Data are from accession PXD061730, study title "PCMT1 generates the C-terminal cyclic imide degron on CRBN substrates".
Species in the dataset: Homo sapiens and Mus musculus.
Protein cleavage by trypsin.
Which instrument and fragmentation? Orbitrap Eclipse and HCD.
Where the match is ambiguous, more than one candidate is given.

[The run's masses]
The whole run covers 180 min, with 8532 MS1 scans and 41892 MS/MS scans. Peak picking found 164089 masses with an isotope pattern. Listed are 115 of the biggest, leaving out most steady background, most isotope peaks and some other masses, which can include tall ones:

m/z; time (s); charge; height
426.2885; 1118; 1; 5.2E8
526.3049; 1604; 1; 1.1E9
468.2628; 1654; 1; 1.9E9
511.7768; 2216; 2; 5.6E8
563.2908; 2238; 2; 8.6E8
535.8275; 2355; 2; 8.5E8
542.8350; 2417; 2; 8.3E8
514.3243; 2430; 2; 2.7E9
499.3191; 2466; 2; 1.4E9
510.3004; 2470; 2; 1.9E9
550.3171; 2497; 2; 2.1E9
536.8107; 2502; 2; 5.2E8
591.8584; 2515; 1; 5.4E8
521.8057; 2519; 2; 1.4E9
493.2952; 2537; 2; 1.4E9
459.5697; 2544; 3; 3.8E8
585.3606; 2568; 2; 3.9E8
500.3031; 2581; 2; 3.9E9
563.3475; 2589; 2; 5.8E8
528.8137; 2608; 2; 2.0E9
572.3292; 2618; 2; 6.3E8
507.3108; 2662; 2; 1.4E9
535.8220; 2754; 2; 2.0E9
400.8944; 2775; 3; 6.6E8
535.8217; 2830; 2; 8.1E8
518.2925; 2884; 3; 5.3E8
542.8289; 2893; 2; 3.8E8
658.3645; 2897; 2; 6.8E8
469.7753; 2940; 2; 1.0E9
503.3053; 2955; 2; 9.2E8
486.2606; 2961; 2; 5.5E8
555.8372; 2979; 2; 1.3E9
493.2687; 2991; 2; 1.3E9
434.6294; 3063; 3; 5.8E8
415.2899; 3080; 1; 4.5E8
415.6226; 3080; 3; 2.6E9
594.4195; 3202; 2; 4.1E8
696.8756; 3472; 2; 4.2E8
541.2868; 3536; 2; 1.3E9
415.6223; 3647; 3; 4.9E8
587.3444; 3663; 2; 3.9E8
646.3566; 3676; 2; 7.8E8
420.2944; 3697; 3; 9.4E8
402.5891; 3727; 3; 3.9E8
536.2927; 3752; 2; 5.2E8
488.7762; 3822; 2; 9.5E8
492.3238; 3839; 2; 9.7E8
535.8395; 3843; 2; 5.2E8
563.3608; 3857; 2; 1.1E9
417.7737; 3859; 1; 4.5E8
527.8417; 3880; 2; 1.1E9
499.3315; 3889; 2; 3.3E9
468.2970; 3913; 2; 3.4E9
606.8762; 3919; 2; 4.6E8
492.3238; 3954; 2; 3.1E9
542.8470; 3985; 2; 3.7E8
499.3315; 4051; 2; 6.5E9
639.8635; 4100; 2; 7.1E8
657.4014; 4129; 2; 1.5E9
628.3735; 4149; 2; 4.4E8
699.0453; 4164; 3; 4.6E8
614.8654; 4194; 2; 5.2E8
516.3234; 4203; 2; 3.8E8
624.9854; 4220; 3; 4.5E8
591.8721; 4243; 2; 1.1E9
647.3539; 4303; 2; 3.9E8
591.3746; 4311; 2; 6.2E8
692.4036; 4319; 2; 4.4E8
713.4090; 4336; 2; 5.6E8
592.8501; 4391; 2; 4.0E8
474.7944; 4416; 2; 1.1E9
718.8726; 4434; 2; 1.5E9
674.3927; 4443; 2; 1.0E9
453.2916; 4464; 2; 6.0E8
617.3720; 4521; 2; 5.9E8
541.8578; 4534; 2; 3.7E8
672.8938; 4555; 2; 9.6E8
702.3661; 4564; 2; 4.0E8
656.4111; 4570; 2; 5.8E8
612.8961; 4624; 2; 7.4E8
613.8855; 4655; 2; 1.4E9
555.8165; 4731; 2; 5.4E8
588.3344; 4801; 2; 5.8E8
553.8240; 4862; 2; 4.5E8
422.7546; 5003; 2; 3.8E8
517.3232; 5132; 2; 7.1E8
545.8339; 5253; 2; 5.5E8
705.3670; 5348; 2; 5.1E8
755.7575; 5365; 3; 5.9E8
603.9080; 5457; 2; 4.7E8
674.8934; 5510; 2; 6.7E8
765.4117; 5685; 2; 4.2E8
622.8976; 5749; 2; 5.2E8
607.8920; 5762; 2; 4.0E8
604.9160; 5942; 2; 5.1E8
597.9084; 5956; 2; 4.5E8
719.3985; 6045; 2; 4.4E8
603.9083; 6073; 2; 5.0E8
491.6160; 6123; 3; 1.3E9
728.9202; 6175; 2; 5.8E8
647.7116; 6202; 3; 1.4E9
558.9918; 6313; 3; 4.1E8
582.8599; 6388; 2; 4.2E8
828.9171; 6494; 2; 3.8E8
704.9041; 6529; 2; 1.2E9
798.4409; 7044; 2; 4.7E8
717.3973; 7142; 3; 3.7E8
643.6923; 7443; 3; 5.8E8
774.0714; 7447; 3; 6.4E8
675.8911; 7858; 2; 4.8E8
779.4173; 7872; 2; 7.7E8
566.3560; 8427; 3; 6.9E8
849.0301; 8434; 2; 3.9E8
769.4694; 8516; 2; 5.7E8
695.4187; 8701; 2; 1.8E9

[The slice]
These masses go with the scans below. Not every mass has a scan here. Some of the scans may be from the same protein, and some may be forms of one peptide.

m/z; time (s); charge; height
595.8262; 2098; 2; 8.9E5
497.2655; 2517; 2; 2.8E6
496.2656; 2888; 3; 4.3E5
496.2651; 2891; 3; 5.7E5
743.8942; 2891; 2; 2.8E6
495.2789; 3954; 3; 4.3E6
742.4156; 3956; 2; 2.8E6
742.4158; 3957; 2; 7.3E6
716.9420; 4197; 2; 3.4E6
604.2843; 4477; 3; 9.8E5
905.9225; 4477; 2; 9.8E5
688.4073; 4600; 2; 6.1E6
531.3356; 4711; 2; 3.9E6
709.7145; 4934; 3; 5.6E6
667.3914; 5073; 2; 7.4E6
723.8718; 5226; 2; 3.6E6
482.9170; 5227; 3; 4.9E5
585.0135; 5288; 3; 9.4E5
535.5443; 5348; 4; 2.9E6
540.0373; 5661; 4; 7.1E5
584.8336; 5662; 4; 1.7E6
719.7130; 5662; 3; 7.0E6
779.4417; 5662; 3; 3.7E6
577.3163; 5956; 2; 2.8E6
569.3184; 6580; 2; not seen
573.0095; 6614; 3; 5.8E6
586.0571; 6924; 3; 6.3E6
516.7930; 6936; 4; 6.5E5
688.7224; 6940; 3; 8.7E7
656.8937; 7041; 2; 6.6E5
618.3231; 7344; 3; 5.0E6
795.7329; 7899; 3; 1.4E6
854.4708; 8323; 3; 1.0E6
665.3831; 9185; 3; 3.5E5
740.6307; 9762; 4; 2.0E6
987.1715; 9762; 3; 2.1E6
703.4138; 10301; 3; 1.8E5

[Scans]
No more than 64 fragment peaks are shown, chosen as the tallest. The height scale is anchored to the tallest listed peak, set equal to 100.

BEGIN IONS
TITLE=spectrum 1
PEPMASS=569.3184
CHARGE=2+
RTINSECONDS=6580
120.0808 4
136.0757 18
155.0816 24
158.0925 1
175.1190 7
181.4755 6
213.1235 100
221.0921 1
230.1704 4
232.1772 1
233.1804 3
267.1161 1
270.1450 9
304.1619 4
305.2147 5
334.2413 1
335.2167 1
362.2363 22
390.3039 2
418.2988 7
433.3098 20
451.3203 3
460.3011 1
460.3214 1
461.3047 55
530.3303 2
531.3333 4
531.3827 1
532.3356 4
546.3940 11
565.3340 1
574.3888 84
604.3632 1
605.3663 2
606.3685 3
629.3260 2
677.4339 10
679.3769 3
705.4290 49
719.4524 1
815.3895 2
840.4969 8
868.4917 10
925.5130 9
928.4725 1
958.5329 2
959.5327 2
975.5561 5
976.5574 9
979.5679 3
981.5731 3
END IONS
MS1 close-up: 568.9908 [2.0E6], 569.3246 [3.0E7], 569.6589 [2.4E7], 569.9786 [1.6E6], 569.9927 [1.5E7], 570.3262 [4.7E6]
Peak identities:
imm(Y) 136.0757
internal GP 155.0816
y2+ 213.1235
internal YG 221.0921
y3+ 270.1450
intact tag 305.2147
a1+ 334.2413
b1+ 362.2363
a2+ 433.3098
b2+ 461.3047
a3+ 546.3940
b3+ 574.3888
a4+ 677.4339
b4+ 705.4290
a5+ 840.4969
b5+ 868.4917
b6+ 925.5130
Assignment: [+304.2071]-GVLMYGPP - 98%

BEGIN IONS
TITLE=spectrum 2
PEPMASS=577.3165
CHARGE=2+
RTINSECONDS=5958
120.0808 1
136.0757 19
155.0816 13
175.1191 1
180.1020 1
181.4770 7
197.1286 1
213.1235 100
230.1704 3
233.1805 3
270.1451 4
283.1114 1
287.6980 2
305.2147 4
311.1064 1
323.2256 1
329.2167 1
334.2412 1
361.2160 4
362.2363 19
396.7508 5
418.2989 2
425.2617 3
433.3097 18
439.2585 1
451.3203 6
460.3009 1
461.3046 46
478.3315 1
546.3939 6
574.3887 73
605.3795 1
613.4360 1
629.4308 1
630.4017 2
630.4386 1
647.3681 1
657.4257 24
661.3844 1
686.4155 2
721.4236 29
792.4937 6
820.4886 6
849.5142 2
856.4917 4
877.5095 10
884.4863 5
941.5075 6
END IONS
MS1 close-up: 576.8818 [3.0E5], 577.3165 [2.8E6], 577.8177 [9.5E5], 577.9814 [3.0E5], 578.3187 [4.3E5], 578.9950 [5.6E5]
Relative to scan 1, this peptide measures about 16.00 Da heavier. Shared peaks include that scan's b1+, b2+, b3+, y2+ and y3+. Shifted by that mass: that scan's b4+ to 721.4236, b5+ to 884.4863, b6+ to 941.5075.
Peak identities:
imm(Y) 136.0757
internal GP 155.0816
y2+ 213.1235
y3+ 270.1451
internal M[+15.9949]Y-CO 283.1114
intact tag 305.2147
internal M[+15.9949]Y 311.1064
a1+ 334.2412
b1+ 362.2363
a2+ 433.3097
b2+ 461.3046
a3+ 546.3939
b3+ 574.3887
b4-CH4SO+ 657.4257
b4+ 721.4236
b5-CH4SO+ 820.4886
a5+ 856.4917
b6-CH4SO+ 877.5095
b5+ 884.4863
b6+ 941.5075
Assignment: [+304.2071]-GVLM[+15.9949]YGPP - 99%

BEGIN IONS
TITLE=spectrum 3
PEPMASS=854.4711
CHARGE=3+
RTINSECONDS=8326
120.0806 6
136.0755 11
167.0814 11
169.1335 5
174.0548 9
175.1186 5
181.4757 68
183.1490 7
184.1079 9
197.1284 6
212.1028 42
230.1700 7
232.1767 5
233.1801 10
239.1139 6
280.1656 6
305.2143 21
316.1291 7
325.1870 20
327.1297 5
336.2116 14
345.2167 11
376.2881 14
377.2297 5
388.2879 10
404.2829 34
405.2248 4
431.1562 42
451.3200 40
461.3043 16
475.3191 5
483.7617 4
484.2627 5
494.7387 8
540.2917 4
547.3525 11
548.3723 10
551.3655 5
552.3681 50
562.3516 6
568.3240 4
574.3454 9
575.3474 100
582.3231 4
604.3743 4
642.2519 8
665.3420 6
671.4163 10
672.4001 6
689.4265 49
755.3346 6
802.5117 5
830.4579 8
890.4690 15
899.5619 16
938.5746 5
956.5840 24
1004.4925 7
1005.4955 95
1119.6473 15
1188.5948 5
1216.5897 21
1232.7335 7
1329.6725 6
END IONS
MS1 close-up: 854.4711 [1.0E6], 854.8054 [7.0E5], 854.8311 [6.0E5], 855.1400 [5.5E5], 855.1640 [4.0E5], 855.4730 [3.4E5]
Peak identities:
imm(Y) 136.0755
internal NP-CO 184.1079
internal NP 212.1028
internal HT 239.1139
intact tag 305.2143
internal PW[+31.9898] 316.1291
internal PNI 325.1870
internal DPN 327.1297
y3-H2O++ 336.2116
y3++ 345.2167
a1+ 376.2881
b1+ 404.2829
internal GPLH 405.2248
internal PW[+31.9898]D 431.1562
y1+ 451.3200
b2+ 461.3043
a3+ 547.3525
y2+ 552.3681
b3+ 575.3474
internal PW[+31.9898]DPN 642.2519
y3-H2O+ 671.4163
b4+ 672.4001
y3+ 689.4265
internal PW[+31.9898]DPNI 755.3346
y4+ 802.5117
b5+ 890.4690
y5+ 899.5619
y6-H2O+ 938.5746
y6+ 956.5840
b6+ 1005.4955
y7+ 1119.6473
a8+ 1188.5948
b8+ 1216.5897
y8+ 1232.7335
b9+ 1329.6725
Assignment: [+304.2071]-VGNPW[+31.9898]DPNILYGPLHTK[+304.2071] - 90%

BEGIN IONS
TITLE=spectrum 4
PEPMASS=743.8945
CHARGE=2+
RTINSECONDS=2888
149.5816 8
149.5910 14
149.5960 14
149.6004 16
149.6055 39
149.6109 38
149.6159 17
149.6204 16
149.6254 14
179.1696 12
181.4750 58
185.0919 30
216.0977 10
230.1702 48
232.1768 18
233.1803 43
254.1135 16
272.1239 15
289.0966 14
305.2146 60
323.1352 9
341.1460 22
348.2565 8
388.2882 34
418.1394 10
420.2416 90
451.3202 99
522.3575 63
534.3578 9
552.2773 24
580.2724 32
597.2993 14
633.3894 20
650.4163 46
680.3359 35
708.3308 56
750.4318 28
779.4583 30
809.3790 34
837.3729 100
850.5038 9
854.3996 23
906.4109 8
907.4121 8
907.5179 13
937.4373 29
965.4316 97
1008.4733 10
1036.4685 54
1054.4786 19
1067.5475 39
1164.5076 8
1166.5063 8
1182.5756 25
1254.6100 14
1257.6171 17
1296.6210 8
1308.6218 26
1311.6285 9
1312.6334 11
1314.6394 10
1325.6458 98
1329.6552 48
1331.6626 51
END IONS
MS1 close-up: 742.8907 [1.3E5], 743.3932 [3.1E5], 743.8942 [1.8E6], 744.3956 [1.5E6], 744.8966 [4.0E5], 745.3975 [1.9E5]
Peak identities:
internal C[+57.0215]Q 289.0966
intact tag 305.2146
internal C[+57.0215]QE 418.1394
b1+ 420.2416
y1+ 451.3202
y2+ 522.3575
a2+ 552.2773
b2+ 580.2724
y3-NH3+ 633.3894
y3+ 650.4163
a3+ 680.3359
b3+ 708.3308
y4+ 779.4583
a4+ 809.3790
b4+ 837.3729
y5+ 907.5179
a5+ 937.4373
b5+ 965.4316
a6+ 1008.4733
b6+ 1036.4685
y6+ 1067.5475
Assignment: [+304.2071]-DC[+57.0215]QEQAK[+304.2071] - 99%

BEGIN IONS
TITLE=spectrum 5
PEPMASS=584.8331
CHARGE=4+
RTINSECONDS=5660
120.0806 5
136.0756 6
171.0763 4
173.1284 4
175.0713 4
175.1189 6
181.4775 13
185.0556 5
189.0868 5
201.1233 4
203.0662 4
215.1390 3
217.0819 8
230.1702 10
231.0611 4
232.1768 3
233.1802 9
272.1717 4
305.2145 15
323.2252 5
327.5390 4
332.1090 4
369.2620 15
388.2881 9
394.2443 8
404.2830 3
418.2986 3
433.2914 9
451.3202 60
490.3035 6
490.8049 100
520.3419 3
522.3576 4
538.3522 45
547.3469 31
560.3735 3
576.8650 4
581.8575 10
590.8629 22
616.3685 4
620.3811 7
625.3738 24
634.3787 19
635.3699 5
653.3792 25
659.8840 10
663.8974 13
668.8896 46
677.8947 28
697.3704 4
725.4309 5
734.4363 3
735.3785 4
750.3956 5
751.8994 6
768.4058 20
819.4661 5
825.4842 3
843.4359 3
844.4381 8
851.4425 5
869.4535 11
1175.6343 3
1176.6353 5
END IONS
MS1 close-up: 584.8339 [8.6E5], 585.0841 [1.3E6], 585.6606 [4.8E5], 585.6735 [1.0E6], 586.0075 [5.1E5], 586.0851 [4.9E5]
Peak identities:
internal LS-CO 173.1284
internal SS 175.0713
internal DS-H2O 185.0556
internal TD-CO 189.0868
internal LS 201.1233
internal DS 203.0662
internal LT 215.1390
internal TD 217.0819
internal DD 231.0611
intact tag 305.2145
internal TDD 332.1090
b1++ 369.2620
b2++ 433.2914
y1+ 451.3202
b3++ 490.8049
y2-H2O+ 520.3419
y2+ 538.3522
b4++ 547.3469
b5-H2O++ 581.8575
b5++ 590.8629
b6-H2O++ 625.3738
b6++ 634.3787
y3-H2O+ 635.3699
y3+ 653.3792
b7-H2O++ 668.8896
b7++ 677.8947
b8-H2O++ 725.4309
b8++ 734.4363
y4-H2O+ 750.3956
y4+ 768.4058
y5-H2O+ 851.4425
y5+ 869.4535
Assignment: [+304.2071]-K[+304.2071]QDLSSSLTDDSK[+304.2071] - 99%

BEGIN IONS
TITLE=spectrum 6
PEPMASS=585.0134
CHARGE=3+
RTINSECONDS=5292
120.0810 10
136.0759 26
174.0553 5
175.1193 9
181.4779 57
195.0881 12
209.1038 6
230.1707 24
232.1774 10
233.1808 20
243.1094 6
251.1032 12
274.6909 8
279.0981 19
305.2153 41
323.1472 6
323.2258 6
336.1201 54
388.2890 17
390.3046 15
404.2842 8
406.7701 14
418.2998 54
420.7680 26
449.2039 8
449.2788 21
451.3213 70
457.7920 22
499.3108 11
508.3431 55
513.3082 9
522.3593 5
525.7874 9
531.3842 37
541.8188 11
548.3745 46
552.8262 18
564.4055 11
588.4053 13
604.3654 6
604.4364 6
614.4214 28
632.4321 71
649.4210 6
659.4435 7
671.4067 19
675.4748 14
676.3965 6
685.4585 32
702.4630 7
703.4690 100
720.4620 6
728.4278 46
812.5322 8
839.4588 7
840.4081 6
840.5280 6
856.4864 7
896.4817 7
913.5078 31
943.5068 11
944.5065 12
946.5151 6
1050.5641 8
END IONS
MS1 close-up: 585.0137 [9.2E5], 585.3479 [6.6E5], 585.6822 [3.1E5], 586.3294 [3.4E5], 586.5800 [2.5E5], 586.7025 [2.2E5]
Peak identities:
imm(Y) 136.0759
internal HG 195.0881
internal AH 209.1038
internal GQG 243.1094
intact tag 305.2153
internal HGQ 323.1472
a1+ 390.3046
b1+ 418.2998
b5++ 420.7680
b6++ 449.2788
y1+ 451.3213
y2+ 508.3431
b7++ 513.3082
y7++ 525.7874
b2+ 531.3842
b8++ 541.8188
a3+ 604.4364
b3-H2O+ 614.4214
b3+ 632.4321
y3+ 671.4067
a4+ 675.4748
b4-H2O+ 685.4585
b4+ 703.4690
y4+ 728.4278
a5+ 812.5322
y5-NH3+ 839.4588
b5+ 840.5280
y5+ 856.4864
y6-NH3+ 896.4817
y6+ 913.5078
y7+ 1050.5641
Assignment: [+304.2071]-LLTAHGQGYGK[+304.2071] - 99%

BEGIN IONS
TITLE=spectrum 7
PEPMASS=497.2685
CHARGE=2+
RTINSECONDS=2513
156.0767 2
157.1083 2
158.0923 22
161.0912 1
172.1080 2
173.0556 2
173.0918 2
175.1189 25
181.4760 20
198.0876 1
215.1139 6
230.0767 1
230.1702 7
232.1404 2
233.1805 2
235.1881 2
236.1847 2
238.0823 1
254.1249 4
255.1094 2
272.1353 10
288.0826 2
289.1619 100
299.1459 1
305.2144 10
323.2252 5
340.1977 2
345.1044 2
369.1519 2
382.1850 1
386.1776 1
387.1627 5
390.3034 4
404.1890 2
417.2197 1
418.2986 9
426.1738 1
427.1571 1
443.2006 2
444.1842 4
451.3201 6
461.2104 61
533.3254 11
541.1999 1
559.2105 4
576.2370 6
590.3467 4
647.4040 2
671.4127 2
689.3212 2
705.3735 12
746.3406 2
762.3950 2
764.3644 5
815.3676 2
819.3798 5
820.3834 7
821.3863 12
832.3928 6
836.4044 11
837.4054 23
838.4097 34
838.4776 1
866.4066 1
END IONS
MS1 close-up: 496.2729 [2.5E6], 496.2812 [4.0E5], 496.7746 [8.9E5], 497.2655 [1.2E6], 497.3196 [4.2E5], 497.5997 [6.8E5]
Peak identities:
y1-H2O+ 157.1083
y1-NH3+ 158.0923
internal DG 173.0556
y1+ 175.1189
y2-NH3+ 215.1139
internal GDG 230.0767
y2+ 232.1404
y3-NH3+ 272.1353
internal DGD 288.0826
y3+ 289.1619
intact tag 305.2144
internal DGDG 345.1044
y4-H2O+ 386.1776
y4-NH3+ 387.1627
a1+ 390.3034
y4+ 404.1890
b1+ 418.2986
y5-H2O+ 443.2006
y5-NH3+ 444.1842
y5+ 461.2104
b2+ 533.3254
y6-NH3+ 559.2105
y6+ 576.2370
b3+ 590.3467
b4+ 705.3735
b5+ 762.3950
Assignment: [+304.2071]-LDGDGGR - 99%

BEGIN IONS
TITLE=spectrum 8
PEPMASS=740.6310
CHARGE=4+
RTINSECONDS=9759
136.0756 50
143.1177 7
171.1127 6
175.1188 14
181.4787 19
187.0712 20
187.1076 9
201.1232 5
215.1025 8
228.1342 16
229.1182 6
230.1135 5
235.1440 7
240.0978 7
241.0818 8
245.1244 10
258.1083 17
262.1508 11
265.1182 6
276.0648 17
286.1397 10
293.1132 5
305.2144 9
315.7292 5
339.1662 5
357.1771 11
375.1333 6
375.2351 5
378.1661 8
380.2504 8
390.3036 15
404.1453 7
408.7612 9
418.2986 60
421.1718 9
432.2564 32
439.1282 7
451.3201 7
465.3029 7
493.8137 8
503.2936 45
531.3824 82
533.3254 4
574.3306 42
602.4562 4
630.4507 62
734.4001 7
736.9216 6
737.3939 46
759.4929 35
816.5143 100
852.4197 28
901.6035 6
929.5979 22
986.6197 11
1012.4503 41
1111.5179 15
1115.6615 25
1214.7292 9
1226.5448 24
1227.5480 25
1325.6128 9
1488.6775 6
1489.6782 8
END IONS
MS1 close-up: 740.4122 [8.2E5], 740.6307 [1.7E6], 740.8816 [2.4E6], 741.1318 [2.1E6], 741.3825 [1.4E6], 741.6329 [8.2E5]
Peak identities:
imm(Y) 136.0756
internal GI-CO 143.1177
internal GI 171.1127
y1+ 175.1188
internal EG 187.0712
internal VD-CO 187.1076
internal LS 201.1232
internal VD 215.1025
internal VQ 228.1342
internal VE 229.1182
internal QE-CO 230.1135
internal QE-H2O 240.0978
y2-NH3+ 245.1244
internal QE 258.1083
y2+ 262.1508
internal EY-CO 265.1182
internal C[+57.0215]D 276.0648
internal VEG 286.1397
internal EY 293.1132
intact tag 305.2144
internal EVQ-H2O 339.1662
internal EVQ 357.1771
internal DVC[+57.0215] 375.1333
y3+ 375.2351
internal YVD 378.1661
a1+ 390.3036
b1+ 418.2986
internal QEY 421.1718
y4+ 432.2564
internal C[+57.0215]DY 439.1282
y5+ 503.2936
b2+ 531.3824
y6+ 574.3306
a3+ 602.4562
b3+ 630.4507
y7+ 737.3939
b4+ 759.4929
b5+ 816.5143
y8+ 852.4197
a6+ 901.6035
b6+ 929.5979
b7+ 986.6197
y9+ 1012.4503
y10+ 1111.5179
b8+ 1115.6615
b9+ 1214.7292
y11+ 1226.5448
y11+ isotope 1227.5480
y12+ 1325.6128
y13+ 1488.6775
y13+ isotope 1489.6782
Assignment: [+304.2071]-ILVEGIGEVQEYVDVC[+57.0215]DYAAGLSR - 99%

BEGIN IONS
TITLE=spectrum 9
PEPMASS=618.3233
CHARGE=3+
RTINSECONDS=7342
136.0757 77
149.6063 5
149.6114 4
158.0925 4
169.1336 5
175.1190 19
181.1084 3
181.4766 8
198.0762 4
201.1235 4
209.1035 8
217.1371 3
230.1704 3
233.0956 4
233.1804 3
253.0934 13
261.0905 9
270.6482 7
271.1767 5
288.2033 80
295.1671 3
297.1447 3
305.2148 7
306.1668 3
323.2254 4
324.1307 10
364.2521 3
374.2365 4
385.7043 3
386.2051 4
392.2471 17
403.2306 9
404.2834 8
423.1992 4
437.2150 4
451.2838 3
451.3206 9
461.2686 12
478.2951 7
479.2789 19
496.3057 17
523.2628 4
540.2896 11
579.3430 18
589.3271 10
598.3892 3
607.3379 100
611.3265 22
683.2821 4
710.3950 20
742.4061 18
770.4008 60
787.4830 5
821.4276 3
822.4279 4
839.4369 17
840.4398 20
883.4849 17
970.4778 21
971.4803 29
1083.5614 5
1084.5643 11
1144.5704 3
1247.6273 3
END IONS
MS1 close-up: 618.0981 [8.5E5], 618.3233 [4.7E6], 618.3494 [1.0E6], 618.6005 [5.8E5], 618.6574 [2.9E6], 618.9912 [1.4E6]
Peak identities:
imm(Y) 136.0757
y1-NH3+ 158.0925
y1+ 175.1190
internal AH-CO 181.1084
internal AH 209.1035
internal ME-CO 233.0956
internal HD 253.0934
internal ME 261.0905
y4++ 270.6482
y2-NH3+ 271.1767
y2+ 288.2033
intact tag 305.2148
y5++ 306.1668
internal AHD 324.1307
a1+ 364.2521
y3-NH3+ 386.2051
b1+ 392.2471
y3+ 403.2306
internal VAHD 423.1992
internal EVAH 437.2150
a2+ 451.2838
b2-H2O+ 461.2686
b2+ 479.2789
y4-NH3+ 523.2628
y4+ 540.2896
a3+ 579.3430
b3-H2O+ 589.3271
b3+ 607.3379
y5+ 611.3265
y6+ 710.3950
a4+ 742.4061
b4+ 770.4008
y7-H2O+ 821.4276
y7+ 839.4369
b5+ 883.4849
y8+ 970.4778
y9+ 1083.5614
Assignment: [+304.2071]-SSQYLMEVAHDLR - 99%

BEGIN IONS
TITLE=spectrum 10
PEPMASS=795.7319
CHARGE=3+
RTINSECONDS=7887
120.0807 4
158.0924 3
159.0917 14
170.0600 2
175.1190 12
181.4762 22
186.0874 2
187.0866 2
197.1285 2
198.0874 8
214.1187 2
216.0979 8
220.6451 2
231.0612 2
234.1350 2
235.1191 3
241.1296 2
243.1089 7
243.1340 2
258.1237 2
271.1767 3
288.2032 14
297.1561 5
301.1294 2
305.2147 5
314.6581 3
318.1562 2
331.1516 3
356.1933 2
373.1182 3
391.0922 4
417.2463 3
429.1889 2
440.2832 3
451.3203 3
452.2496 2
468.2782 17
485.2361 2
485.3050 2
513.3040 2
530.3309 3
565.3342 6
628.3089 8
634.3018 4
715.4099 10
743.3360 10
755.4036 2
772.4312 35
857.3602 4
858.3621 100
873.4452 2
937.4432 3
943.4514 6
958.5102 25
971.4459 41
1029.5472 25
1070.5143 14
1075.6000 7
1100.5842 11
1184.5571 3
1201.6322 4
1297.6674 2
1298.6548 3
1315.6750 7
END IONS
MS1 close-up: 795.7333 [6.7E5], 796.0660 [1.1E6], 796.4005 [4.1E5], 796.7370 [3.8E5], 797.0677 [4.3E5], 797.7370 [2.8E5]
Peak identities:
y1-NH3+ 158.0924
imm(W) 159.0917
y1+ 175.1190
internal GQ 186.0874
internal NT-H2O 198.0874
internal VN 214.1187
internal NT 216.0979
internal DD 231.0612
internal GGQ 243.1089
internal LE 243.1340
internal AW 258.1237
y2-NH3+ 271.1767
y2+ 288.2032
internal WGG 301.1294
intact tag 305.2147
internal GGQL 356.1933
internal C[+57.0215]DD 391.0922
y3+ 417.2463
internal WGGQ 429.1889
a1+ 440.2832
b1+ 468.2782
y4-NH3+ 513.3040
y4+ 530.3309
b2+ 628.3089
y6+ 715.4099
b3+ 743.3360
y7-NH3+ 755.4036
y7+ 772.4312
b4+ 858.3621
a5+ 943.4514
y8+ 958.5102
b5+ 971.4459
y9+ 1029.5472
b6+ 1070.5143
y10+ 1100.5842
b7+ 1184.5571
y11+ 1201.6322
y12-H2O+ 1297.6674
y12-NH3+ 1298.6548
y12+ 1315.6750
Assignment: [+304.2071]-YC[+57.0215]DDIVNTAAWGGQLELR - 99%

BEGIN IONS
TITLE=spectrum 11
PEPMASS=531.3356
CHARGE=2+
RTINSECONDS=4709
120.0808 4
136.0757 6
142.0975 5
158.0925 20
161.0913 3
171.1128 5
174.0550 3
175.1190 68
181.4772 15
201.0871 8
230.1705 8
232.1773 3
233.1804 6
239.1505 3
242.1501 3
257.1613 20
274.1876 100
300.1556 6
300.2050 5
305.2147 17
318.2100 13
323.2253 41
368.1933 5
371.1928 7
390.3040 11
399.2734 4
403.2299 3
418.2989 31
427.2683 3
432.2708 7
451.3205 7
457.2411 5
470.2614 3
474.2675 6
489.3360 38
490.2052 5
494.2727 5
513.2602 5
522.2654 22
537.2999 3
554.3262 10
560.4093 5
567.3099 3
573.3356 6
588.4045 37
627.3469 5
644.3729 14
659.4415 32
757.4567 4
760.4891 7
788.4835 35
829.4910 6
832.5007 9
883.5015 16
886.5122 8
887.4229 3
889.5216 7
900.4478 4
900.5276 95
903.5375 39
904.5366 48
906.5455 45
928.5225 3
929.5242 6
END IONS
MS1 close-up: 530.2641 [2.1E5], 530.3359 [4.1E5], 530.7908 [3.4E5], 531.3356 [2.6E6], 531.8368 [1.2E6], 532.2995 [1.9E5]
Peak identities:
y1-NH3+ 158.0925
internal AV 171.1128
y1+ 175.1190
internal AE 201.0871
internal AVA 242.1501
y2-NH3+ 257.1613
y2+ 274.1876
internal VAE 300.1556
intact tag 305.2147
internal AVAE 371.1928
a1+ 390.3040
y3+ 403.2299
b1+ 418.2989
y4-NH3+ 457.2411
y4+ 474.2675
b2+ 489.3360
a3+ 560.4093
y5+ 573.3356
b3+ 588.4045
y6-NH3+ 627.3469
y6+ 644.3729
b4+ 659.4415
a5+ 760.4891
b5+ 788.4835
Assignment: [+304.2071]-LAVAEVR - 99%

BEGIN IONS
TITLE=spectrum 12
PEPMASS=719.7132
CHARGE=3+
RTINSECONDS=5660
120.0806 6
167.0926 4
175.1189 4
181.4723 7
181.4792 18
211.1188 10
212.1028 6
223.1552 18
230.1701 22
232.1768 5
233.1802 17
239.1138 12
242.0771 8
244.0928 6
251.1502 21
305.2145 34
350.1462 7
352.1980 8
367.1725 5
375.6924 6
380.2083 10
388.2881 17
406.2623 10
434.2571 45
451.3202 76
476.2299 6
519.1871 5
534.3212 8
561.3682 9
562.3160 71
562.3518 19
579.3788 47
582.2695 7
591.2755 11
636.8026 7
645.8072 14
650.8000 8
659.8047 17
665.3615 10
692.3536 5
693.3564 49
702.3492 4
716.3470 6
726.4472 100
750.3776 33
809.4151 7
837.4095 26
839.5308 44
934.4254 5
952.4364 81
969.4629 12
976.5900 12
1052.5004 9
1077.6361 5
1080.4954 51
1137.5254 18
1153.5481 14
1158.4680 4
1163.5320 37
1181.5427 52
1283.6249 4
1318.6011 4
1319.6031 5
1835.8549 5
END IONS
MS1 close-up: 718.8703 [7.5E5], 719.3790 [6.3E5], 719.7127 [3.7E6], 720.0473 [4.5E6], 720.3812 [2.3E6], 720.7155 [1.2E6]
Peak identities:
imm(F) 120.0806
internal TH-CO 211.1188
internal HL-CO 223.1552
internal TH 239.1138
internal DQ 244.0928
internal HL 251.1502
intact tag 305.2145
internal THL 352.1980
internal QTH 367.1725
a1+ 406.2623
b1+ 434.2571
y1+ 451.3202
a2+ 534.3212
y2-H2O+ 561.3682
b2+ 562.3160
y2-NH3+ 562.3518
y2+ 579.3788
b9-H2O++ 650.8000
b9++ 659.8047
a3+ 665.3615
b3+ 693.3564
b10++ 716.3470
y3+ 726.4472
b4+ 750.3776
a5+ 809.4151
b5+ 837.4095
y4+ 839.5308
b6-H2O+ 934.4254
b6+ 952.4364
y5+ 976.5900
a7+ 1052.5004
y6+ 1077.6361
b7+ 1080.4954
a8+ 1153.5481
b8-H2O+ 1163.5320
b8+ 1181.5427
b9+ 1318.6011
b9+ isotope 1319.6031
Assignment: [+304.2071]-EQMGSDQTHLFQK[+304.2071] - 99%

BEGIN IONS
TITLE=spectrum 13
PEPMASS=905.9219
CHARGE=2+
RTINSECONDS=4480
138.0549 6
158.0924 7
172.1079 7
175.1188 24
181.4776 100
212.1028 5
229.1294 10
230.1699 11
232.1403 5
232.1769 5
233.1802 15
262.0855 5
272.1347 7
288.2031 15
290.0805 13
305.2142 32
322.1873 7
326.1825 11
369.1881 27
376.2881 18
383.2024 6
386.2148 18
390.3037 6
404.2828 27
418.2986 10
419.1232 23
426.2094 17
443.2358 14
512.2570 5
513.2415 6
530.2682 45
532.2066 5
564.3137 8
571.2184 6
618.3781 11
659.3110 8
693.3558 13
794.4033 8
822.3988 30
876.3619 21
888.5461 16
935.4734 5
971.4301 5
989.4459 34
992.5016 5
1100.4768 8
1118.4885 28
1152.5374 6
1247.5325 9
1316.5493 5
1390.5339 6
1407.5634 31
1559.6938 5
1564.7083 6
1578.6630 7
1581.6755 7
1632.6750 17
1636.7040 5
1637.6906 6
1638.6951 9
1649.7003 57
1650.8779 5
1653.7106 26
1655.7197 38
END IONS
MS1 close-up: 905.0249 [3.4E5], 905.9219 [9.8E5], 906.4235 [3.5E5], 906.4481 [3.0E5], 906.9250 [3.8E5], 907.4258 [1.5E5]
Peak identities:
y1-NH3+ 158.0924
y1+ 175.1188
internal GPG 212.1028
y2+ 232.1403
internal C[+57.0215]E-CO 262.0855
y3-NH3+ 272.1347
internal C[+57.0215]E 290.0805
intact tag 305.2142
y4-NH3+ 369.1881
a1+ 376.2881
y4+ 386.2148
b1+ 404.2828
internal C[+57.0215]EE 419.1232
y5-NH3+ 426.2094
y5+ 443.2358
y6-H2O+ 512.2570
y6-NH3+ 513.2415
y6+ 530.2682
internal C[+57.0215]EEL 532.2066
b2+ 564.3137
y7+ 659.3110
b3+ 693.3558
a4+ 794.4033
b4+ 822.3988
y9+ 876.3619
b5+ 935.4734
y10-H2O+ 971.4301
y10+ 989.4459
b6+ 992.5016
y11-H2O+ 1100.4768
y11+ 1118.4885
b7+ 1152.5374
y12+ 1247.5325
y13-NH3+ 1390.5339
y13+ 1407.5634
Assignment: [+304.2071]-VC[+57.0215]EELGC[+57.0215]ESGPGGR - 99%

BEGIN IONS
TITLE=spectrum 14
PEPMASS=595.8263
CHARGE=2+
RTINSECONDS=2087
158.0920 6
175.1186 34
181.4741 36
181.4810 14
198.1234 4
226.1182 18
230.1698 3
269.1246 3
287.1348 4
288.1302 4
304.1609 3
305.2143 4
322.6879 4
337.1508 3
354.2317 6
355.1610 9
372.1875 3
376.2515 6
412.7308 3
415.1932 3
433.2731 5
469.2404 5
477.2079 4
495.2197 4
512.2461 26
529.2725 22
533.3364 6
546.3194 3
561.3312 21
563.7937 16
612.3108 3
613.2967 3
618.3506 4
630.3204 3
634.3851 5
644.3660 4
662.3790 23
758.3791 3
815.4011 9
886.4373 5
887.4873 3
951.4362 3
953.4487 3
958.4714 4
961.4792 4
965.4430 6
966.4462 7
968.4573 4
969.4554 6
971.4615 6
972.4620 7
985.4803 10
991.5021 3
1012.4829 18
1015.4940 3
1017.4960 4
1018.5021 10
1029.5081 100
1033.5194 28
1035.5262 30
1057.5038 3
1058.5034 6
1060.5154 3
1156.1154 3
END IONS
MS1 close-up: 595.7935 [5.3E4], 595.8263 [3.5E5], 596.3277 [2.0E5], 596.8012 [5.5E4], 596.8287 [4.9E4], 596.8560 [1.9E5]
Peak identities:
y1-NH3+ 158.0920
y1+ 175.1186
y2-NH3+ 287.1348
y2+ 304.1609
intact tag 305.2143
internal PQE-H2O 337.1508
internal PQE 355.1610
b1+ 376.2515
y3-NH3+ 415.1932
b2+ 433.2731
y4-NH3+ 512.2461
y4+ 529.2725
a3+ 533.3364
b3+ 561.3312
y5-H2O+ 612.3108
y5-NH3+ 613.2967
y5+ 630.3204
a4+ 634.3851
b4-H2O+ 644.3660
b4+ 662.3790
y6+ 758.3791
y7+ 815.4011
b6+ 887.4873
Assignment: [+304.2071]-AGQTPQER - 99%

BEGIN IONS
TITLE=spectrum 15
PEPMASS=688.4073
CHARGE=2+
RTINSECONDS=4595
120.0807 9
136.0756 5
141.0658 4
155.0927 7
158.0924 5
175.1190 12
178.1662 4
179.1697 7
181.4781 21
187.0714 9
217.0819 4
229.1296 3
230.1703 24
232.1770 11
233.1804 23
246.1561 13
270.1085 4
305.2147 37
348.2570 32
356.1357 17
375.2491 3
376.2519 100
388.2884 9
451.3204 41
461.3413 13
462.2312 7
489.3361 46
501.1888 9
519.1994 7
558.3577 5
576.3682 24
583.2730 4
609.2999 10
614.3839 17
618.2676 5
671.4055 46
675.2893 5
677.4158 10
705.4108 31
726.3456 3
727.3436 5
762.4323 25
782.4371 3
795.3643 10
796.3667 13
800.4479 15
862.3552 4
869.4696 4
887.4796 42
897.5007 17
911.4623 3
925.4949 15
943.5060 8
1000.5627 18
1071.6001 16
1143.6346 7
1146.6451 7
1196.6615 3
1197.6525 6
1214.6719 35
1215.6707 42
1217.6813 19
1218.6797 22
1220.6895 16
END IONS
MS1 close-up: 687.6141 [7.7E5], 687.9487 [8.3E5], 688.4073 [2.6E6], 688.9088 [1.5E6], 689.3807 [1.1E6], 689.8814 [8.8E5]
Peak identities:
imm(Y) 136.0756
internal EG 187.0714
internal SE 217.0819
intact tag 305.2147
a1+ 348.2570
b1+ 376.2519
y1+ 451.3204
a2+ 461.3413
b2+ 489.3361
b3-H2O+ 558.3577
b3+ 576.3682
y2+ 614.3839
y3+ 671.4055
a4+ 677.4158
b4+ 705.4108
b5+ 762.4323
y4-H2O+ 782.4371
y4+ 800.4479
y5-H2O+ 869.4696
y5+ 887.4796
a6+ 897.5007
b6+ 925.4949
y6+ 1000.5627
Assignment: [+304.2071]-AISEGYK[+304.2071] - 99%

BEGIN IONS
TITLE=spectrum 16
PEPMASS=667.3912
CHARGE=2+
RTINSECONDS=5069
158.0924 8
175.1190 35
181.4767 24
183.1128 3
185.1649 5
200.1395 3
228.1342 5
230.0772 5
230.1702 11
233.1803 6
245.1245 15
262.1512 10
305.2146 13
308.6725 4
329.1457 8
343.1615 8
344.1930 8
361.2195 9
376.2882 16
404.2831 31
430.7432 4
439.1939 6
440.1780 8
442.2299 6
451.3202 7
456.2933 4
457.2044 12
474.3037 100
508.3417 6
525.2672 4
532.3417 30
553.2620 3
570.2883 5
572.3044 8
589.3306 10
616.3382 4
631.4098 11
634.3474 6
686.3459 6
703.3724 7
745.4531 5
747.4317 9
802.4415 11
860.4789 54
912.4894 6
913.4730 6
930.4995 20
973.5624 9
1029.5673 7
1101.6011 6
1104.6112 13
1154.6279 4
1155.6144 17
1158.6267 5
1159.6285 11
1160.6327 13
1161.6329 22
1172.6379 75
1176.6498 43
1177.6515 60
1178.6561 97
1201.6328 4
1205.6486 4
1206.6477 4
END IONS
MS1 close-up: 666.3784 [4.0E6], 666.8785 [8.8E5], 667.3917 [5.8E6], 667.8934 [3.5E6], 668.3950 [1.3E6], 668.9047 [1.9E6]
Peak identities:
y1-NH3+ 158.0924
y1+ 175.1190
internal QV-CO 200.1395
internal QV 228.1342
internal ND 230.0772
y2-NH3+ 245.1245
y2+ 262.1512
intact tag 305.2146
internal VND 329.1457
internal NDI 343.1615
y3-NH3+ 344.1930
y3+ 361.2195
a1+ 376.2882
b1+ 404.2831
internal VNDI 442.2299
y4-H2O+ 456.2933
internal QVND 457.2044
y4+ 474.3037
b2+ 532.3417
y5-NH3+ 572.3044
y5+ 589.3306
b3+ 631.4098
y6-NH3+ 686.3459
y6+ 703.3724
b4+ 745.4531
y7+ 802.4415
b5+ 860.4789
y8-H2O+ 912.4894
y8-NH3+ 913.4730
y8+ 930.4995
b6+ 973.5624
Assignment: [+304.2071]-VQVNDIVSR - 99%

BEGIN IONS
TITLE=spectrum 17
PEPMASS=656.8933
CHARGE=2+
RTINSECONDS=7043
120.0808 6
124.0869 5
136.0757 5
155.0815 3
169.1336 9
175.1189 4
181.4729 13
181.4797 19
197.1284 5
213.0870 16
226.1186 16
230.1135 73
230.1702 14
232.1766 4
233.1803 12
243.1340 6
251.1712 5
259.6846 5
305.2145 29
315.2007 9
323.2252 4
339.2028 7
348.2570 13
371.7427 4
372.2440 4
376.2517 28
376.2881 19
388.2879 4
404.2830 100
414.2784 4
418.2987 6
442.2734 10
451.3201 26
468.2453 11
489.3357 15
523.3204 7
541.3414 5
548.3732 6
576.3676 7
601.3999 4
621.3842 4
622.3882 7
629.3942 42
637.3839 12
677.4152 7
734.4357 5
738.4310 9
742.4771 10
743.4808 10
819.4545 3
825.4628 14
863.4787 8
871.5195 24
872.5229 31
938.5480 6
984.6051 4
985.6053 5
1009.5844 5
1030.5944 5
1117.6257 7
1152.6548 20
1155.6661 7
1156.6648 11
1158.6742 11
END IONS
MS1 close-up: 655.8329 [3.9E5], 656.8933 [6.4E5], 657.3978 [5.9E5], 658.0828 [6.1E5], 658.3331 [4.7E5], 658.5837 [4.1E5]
Peak identities:
y2-NH3+ 213.0870
y2+ 230.1135
intact tag 305.2145
internal PQL 339.2028
a1+ 376.2881
b1+ 404.2830
internal PQLE 468.2453
a3+ 601.3999
b3+ 629.3942
b4+ 742.4771
b5+ 871.5195
b6+ 984.6051
b6+ isotope 985.6053
Assignment: [+304.2071]-VPQLEIVPN - 99%

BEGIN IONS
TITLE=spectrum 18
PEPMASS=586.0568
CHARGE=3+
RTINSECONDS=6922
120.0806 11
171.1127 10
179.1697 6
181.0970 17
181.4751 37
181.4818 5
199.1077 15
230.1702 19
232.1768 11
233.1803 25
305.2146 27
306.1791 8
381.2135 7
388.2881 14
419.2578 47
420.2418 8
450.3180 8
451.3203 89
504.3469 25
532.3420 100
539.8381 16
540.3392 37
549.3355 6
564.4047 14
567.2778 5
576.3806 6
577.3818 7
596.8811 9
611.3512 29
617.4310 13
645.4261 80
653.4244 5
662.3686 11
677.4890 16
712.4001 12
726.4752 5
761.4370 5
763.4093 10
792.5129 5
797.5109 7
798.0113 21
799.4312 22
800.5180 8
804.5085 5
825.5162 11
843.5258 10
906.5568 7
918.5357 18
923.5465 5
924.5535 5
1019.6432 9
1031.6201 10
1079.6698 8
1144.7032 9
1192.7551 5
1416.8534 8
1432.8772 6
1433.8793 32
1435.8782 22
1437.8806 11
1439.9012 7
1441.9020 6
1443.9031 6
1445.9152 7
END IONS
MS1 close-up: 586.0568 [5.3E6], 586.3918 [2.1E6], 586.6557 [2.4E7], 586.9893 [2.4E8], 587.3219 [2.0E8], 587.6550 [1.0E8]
Peak identities:
intact tag 305.2146
y1+ 451.3203
b4++ 540.3392
y2+ 564.4047
b5++ 596.8811
b6++ 653.4244
y3+ 677.4890
y4+ 792.5129
y5+ 906.5568
y6+ 1019.6432
b4+ 1079.6698
b5+ 1192.7551
Assignment: [+304.2071]-K[+304.2071]LNDLIK[+304.2071] - 95%

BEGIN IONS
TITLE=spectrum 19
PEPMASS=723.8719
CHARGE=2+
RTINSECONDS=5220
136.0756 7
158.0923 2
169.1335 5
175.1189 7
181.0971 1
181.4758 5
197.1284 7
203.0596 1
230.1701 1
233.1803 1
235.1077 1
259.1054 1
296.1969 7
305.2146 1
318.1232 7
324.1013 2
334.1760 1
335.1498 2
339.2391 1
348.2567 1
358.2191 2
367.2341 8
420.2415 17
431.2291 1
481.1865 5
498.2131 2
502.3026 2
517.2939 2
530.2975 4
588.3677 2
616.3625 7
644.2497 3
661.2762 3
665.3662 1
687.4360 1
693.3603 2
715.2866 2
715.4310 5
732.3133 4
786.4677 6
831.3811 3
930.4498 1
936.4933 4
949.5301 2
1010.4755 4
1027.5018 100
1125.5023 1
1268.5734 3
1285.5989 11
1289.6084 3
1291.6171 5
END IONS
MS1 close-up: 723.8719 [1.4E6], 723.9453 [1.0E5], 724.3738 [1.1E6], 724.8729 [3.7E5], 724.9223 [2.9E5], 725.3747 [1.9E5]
Peak identities:
imm(Y) 136.0756
y1-NH3+ 158.0923
internal PV-CO 169.1335
y1+ 175.1189
internal PV 197.1284
internal AY 235.1077
internal PVV 296.1969
intact tag 305.2146
y2-NH3+ 318.1232
internal YC[+57.0215] 324.1013
internal VAY 334.1760
y2+ 335.1498
internal PVVA 367.2341
b1+ 420.2415
y3-NH3+ 481.1865
y3+ 498.2131
b2+ 517.2939
internal PVVAY 530.2975
a3+ 588.3677
b3+ 616.3625
y4-NH3+ 644.2497
y4+ 661.2762
a4+ 687.4360
internal PVVAYY 693.3603
y5-NH3+ 715.2866
b4+ 715.4310
y5+ 732.3133
b5+ 786.4677
y6+ 831.3811
y7+ 930.4498
b6+ 949.5301
y8-NH3+ 1010.4755
y8+ 1027.5018
Assignment: [+304.2071]-DPVVAYYC[+57.0215]R - 99%

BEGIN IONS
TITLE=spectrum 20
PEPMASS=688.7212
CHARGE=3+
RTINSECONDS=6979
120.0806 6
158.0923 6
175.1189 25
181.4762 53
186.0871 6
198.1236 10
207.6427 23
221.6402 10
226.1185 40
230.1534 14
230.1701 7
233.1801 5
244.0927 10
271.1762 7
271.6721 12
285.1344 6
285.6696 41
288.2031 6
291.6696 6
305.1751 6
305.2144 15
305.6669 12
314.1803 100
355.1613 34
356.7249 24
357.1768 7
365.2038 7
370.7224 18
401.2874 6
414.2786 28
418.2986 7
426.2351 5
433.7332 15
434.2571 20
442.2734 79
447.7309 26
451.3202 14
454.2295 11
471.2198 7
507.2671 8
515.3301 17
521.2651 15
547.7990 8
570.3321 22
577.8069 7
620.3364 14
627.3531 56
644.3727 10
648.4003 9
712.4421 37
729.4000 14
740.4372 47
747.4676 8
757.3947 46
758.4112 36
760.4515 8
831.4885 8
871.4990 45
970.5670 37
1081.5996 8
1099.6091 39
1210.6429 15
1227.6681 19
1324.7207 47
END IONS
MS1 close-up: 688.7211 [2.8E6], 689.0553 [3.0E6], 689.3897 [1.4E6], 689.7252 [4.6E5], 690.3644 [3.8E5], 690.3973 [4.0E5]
Peak identities:
y1-NH3+ 158.0923
y1+ 175.1189
internal QG 186.0871
internal PQ-CO 198.1236
b1++ 221.6402
internal PQ 226.1185
internal NE 244.0927
y2-NH3+ 271.1762
b2++ 285.6696
y2+ 288.2031
b3-H2O++ 305.1751
intact tag 305.2144
b3-NH3++ 305.6669
b3++ 314.1803
internal PQE 355.1613
internal QEV 357.1768
b4++ 370.7224
y3+ 401.2874
a1+ 414.2786
b1+ 442.2734
internal PQEV 454.2295
internal LNEN 471.2198
y4+ 515.3301
b7++ 547.7990
b2+ 570.3321
b3+ 627.3531
y5+ 644.3727
a4+ 712.4421
b4+ 740.4372
y6+ 758.4112
y7+ 871.4990
y8+ 970.5670
y9-H2O+ 1081.5996
y9+ 1099.6091
y10-NH3+ 1210.6429
y10+ 1227.6681
y11+ 1324.7207
Assignment: [+304.2071]-HQGLPQEVLNENLLR - 99%

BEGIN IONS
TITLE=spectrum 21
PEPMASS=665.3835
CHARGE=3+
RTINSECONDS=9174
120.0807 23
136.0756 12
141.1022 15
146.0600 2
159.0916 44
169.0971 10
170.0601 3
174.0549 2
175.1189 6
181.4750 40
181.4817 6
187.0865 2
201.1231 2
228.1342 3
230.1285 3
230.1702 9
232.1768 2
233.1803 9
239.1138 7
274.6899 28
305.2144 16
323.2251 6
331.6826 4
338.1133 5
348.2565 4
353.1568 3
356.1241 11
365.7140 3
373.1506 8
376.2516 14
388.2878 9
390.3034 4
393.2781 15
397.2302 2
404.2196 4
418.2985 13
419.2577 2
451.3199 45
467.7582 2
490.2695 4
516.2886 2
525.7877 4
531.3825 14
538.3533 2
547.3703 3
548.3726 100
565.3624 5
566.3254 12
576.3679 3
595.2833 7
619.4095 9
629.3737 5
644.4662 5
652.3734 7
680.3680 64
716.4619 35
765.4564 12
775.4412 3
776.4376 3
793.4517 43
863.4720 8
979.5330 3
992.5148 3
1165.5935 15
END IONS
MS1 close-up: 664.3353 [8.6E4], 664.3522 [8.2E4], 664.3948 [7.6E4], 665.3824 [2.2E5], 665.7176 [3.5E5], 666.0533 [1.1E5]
Peak identities:
internal PA-CO 141.1022
imm(W) 159.0916
internal PA 169.0971
internal NI 228.1342
y2++ 274.6899
intact tag 305.2144
a1+ 348.2565
internal WAD 373.1506
b1+ 376.2516
y1+ 451.3199
y2+ 548.3726
b2+ 566.3254
y3+ 619.4095
a3+ 652.3734
b3+ 680.3680
y4+ 716.4619
a4+ 765.4564
b4-H2O+ 775.4412
b4+ 793.4517
b5+ 979.5330
b7+ 1165.5935
Assignment: [+304.2071]-AW[+3.9949]NIWADIPAPK[+304.2071] - 90%

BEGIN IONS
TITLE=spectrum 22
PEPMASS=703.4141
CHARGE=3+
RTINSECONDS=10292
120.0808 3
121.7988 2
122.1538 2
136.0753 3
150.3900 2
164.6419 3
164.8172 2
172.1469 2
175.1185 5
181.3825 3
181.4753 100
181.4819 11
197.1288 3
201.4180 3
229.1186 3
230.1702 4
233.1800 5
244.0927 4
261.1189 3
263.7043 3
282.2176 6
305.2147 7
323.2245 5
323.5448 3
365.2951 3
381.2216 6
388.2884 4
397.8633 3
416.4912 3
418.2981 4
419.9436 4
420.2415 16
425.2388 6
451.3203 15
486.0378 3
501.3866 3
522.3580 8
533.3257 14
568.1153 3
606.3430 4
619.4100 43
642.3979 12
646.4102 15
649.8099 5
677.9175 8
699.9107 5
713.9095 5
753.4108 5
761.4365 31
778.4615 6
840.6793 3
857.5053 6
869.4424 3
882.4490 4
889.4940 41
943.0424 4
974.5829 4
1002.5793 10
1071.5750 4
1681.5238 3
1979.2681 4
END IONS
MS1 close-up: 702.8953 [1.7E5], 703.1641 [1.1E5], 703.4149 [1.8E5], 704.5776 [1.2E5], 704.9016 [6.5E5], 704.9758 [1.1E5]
Peak identities: none
Assignment: no confident match

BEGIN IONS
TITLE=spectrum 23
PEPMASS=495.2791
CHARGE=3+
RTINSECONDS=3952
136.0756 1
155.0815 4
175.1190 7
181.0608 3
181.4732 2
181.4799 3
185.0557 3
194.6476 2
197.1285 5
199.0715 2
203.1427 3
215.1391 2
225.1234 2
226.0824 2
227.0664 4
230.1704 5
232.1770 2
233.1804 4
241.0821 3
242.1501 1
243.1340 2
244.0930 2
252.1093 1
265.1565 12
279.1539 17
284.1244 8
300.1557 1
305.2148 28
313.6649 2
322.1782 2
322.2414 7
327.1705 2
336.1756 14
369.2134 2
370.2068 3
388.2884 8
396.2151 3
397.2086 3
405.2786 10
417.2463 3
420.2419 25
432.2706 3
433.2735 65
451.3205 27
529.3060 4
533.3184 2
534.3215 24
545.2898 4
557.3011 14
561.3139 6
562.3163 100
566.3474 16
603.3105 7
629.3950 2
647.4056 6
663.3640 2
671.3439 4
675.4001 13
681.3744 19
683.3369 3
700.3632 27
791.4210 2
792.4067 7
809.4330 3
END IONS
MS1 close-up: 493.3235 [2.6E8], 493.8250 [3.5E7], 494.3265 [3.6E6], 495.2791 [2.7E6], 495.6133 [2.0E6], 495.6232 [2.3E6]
Peak identities:
internal EL-CO 215.1391
internal EL-H2O 225.1234
internal LQ 242.1501
internal EL 243.1340
internal QD 244.0930
intact tag 305.2148
y4-H2O++ 396.2151
a1+ 405.2786
b1+ 433.2735
y1+ 451.3205
a2+ 534.3215
b2-NH3+ 545.2898
b2+ 562.3163
y2+ 566.3474
a3+ 647.4056
y3-H2O+ 663.3640
b3+ 675.4001
y3+ 681.3744
y4-H2O+ 791.4210
y4-NH3+ 792.4067
y4+ 809.4330
Assignment: [+304.2071]-QELQDDK[+304.2071] - 99%

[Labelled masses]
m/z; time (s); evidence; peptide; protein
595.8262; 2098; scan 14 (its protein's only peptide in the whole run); [+304.2071]-AGQTPQER; Far1 (rests on one peptide)
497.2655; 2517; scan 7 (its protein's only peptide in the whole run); [+304.2071]-LDGDGGR; Mast3 (rests on one peptide)
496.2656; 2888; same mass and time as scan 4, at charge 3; [+304.2071]-DC[+57.0215]QEQAK[+304.2071]; Tpr
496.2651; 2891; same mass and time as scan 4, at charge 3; [+304.2071]-DC[+57.0215]QEQAK[+304.2071]; Tpr
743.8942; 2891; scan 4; [+304.2071]-DC[+57.0215]QEQAK[+304.2071]; Tpr
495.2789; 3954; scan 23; [+304.2071]-QELQDDK[+304.2071]; Tpr
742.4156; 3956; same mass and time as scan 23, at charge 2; [+304.2071]-QELQDDK[+304.2071]; Tpr
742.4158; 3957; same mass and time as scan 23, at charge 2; [+304.2071]-QELQDDK[+304.2071]; Tpr
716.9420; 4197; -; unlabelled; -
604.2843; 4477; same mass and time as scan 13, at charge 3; [+304.2071]-VC[+57.0215]EELGC[+57.0215]ESGPGGR; Dhx29
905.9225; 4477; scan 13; [+304.2071]-VC[+57.0215]EELGC[+57.0215]ESGPGGR; Dhx29
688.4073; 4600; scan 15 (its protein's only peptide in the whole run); [+304.2071]-AISEGYK[+304.2071]; Cda (rests on one peptide)
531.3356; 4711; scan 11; [+304.2071]-LAVAEVR; Tpr
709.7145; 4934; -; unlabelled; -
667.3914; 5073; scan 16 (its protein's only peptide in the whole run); [+304.2071]-VQVNDIVSR; Fam171b (rests on one peptide)
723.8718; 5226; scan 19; [+304.2071]-DPVVAYYC[+57.0215]R; Vta1
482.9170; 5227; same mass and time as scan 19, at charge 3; [+304.2071]-DPVVAYYC[+57.0215]R; Vta1
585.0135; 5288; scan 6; [+304.2071]-LLTAHGQGYGK[+304.2071]; Trappc12
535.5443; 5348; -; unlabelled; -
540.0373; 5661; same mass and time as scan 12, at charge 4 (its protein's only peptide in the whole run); [+304.2071]-EQMGSDQTHLFQK[+304.2071]; Avl9 (rests on one peptide)
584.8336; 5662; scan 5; [+304.2071]-K[+304.2071]QDLSSSLTDDSK[+304.2071]; Birc6
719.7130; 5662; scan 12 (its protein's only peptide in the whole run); [+304.2071]-EQMGSDQTHLFQK[+304.2071]; Avl9 (rests on one peptide)
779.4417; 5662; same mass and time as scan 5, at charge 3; [+304.2071]-K[+304.2071]QDLSSSLTDDSK[+304.2071]; Birc6
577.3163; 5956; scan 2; [+304.2071]-GVLM[+15.9949]YGPP; Psmc3 (or a close relative)
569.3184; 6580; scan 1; [+304.2071]-GVLMYGPP; Psmc3 (or a close relative)
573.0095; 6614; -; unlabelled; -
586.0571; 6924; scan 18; [+304.2071]-K[+304.2071]LNDLIK[+304.2071]; Ehd3 (or a close relative)
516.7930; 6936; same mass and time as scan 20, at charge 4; [+304.2071]-HQGLPQEVLNENLLR; CSN1S1 of Bos taurus, a contaminant
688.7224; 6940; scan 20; [+304.2071]-HQGLPQEVLNENLLR; CSN1S1 of Bos taurus, a contaminant
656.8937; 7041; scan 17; [+304.2071]-VPQLEIVPN; CSN1S1 of Bos taurus, a contaminant
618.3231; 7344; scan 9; [+304.2071]-SSQYLMEVAHDLR; Lars1
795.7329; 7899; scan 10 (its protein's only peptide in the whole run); [+304.2071]-YC[+57.0215]DDIVNTAAWGGQLELR; Otud6b (rests on one peptide)
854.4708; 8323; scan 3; [+304.2071]-VGNPW[+31.9898]DPNILYGPLHTK[+304.2071]; Aldh7a1
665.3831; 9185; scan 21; [+304.2071]-AW[+3.9949]NIWADIPAPK[+304.2071]; Aldh7a1
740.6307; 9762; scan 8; [+304.2071]-ILVEGIGEVQEYVDVC[+57.0215]DYAAGLSR; Aldh7a1
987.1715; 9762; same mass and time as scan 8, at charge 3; [+304.2071]-ILVEGIGEVQEYVDVC[+57.0215]DYAAGLSR; Aldh7a1
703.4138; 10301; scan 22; unlabelled; -

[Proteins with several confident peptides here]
- Scans 3, 8 and 21: 3 peptides of Alpha-aminoadipic semialdehyde dehydrogenase (Aldh7a1, Q9DBF1). These scans cover residues 98-109, 139-162 and 359-375 of its 539 residues.
- Scans 4, 11 and 23: 3 peptides of Nucleoprotein TPR (Tpr, F6ZDS4). These scans cover residues 848-854, 1090-1096 and 1141-1147 of its 2431 residues.
- Scans 17 and 20: 2 peptides of Alpha-S1-casein (CSN1S1, P02662, Bos taurus), a common contaminant. These scans cover residues 23-37 and 121-129 of its 214 residues.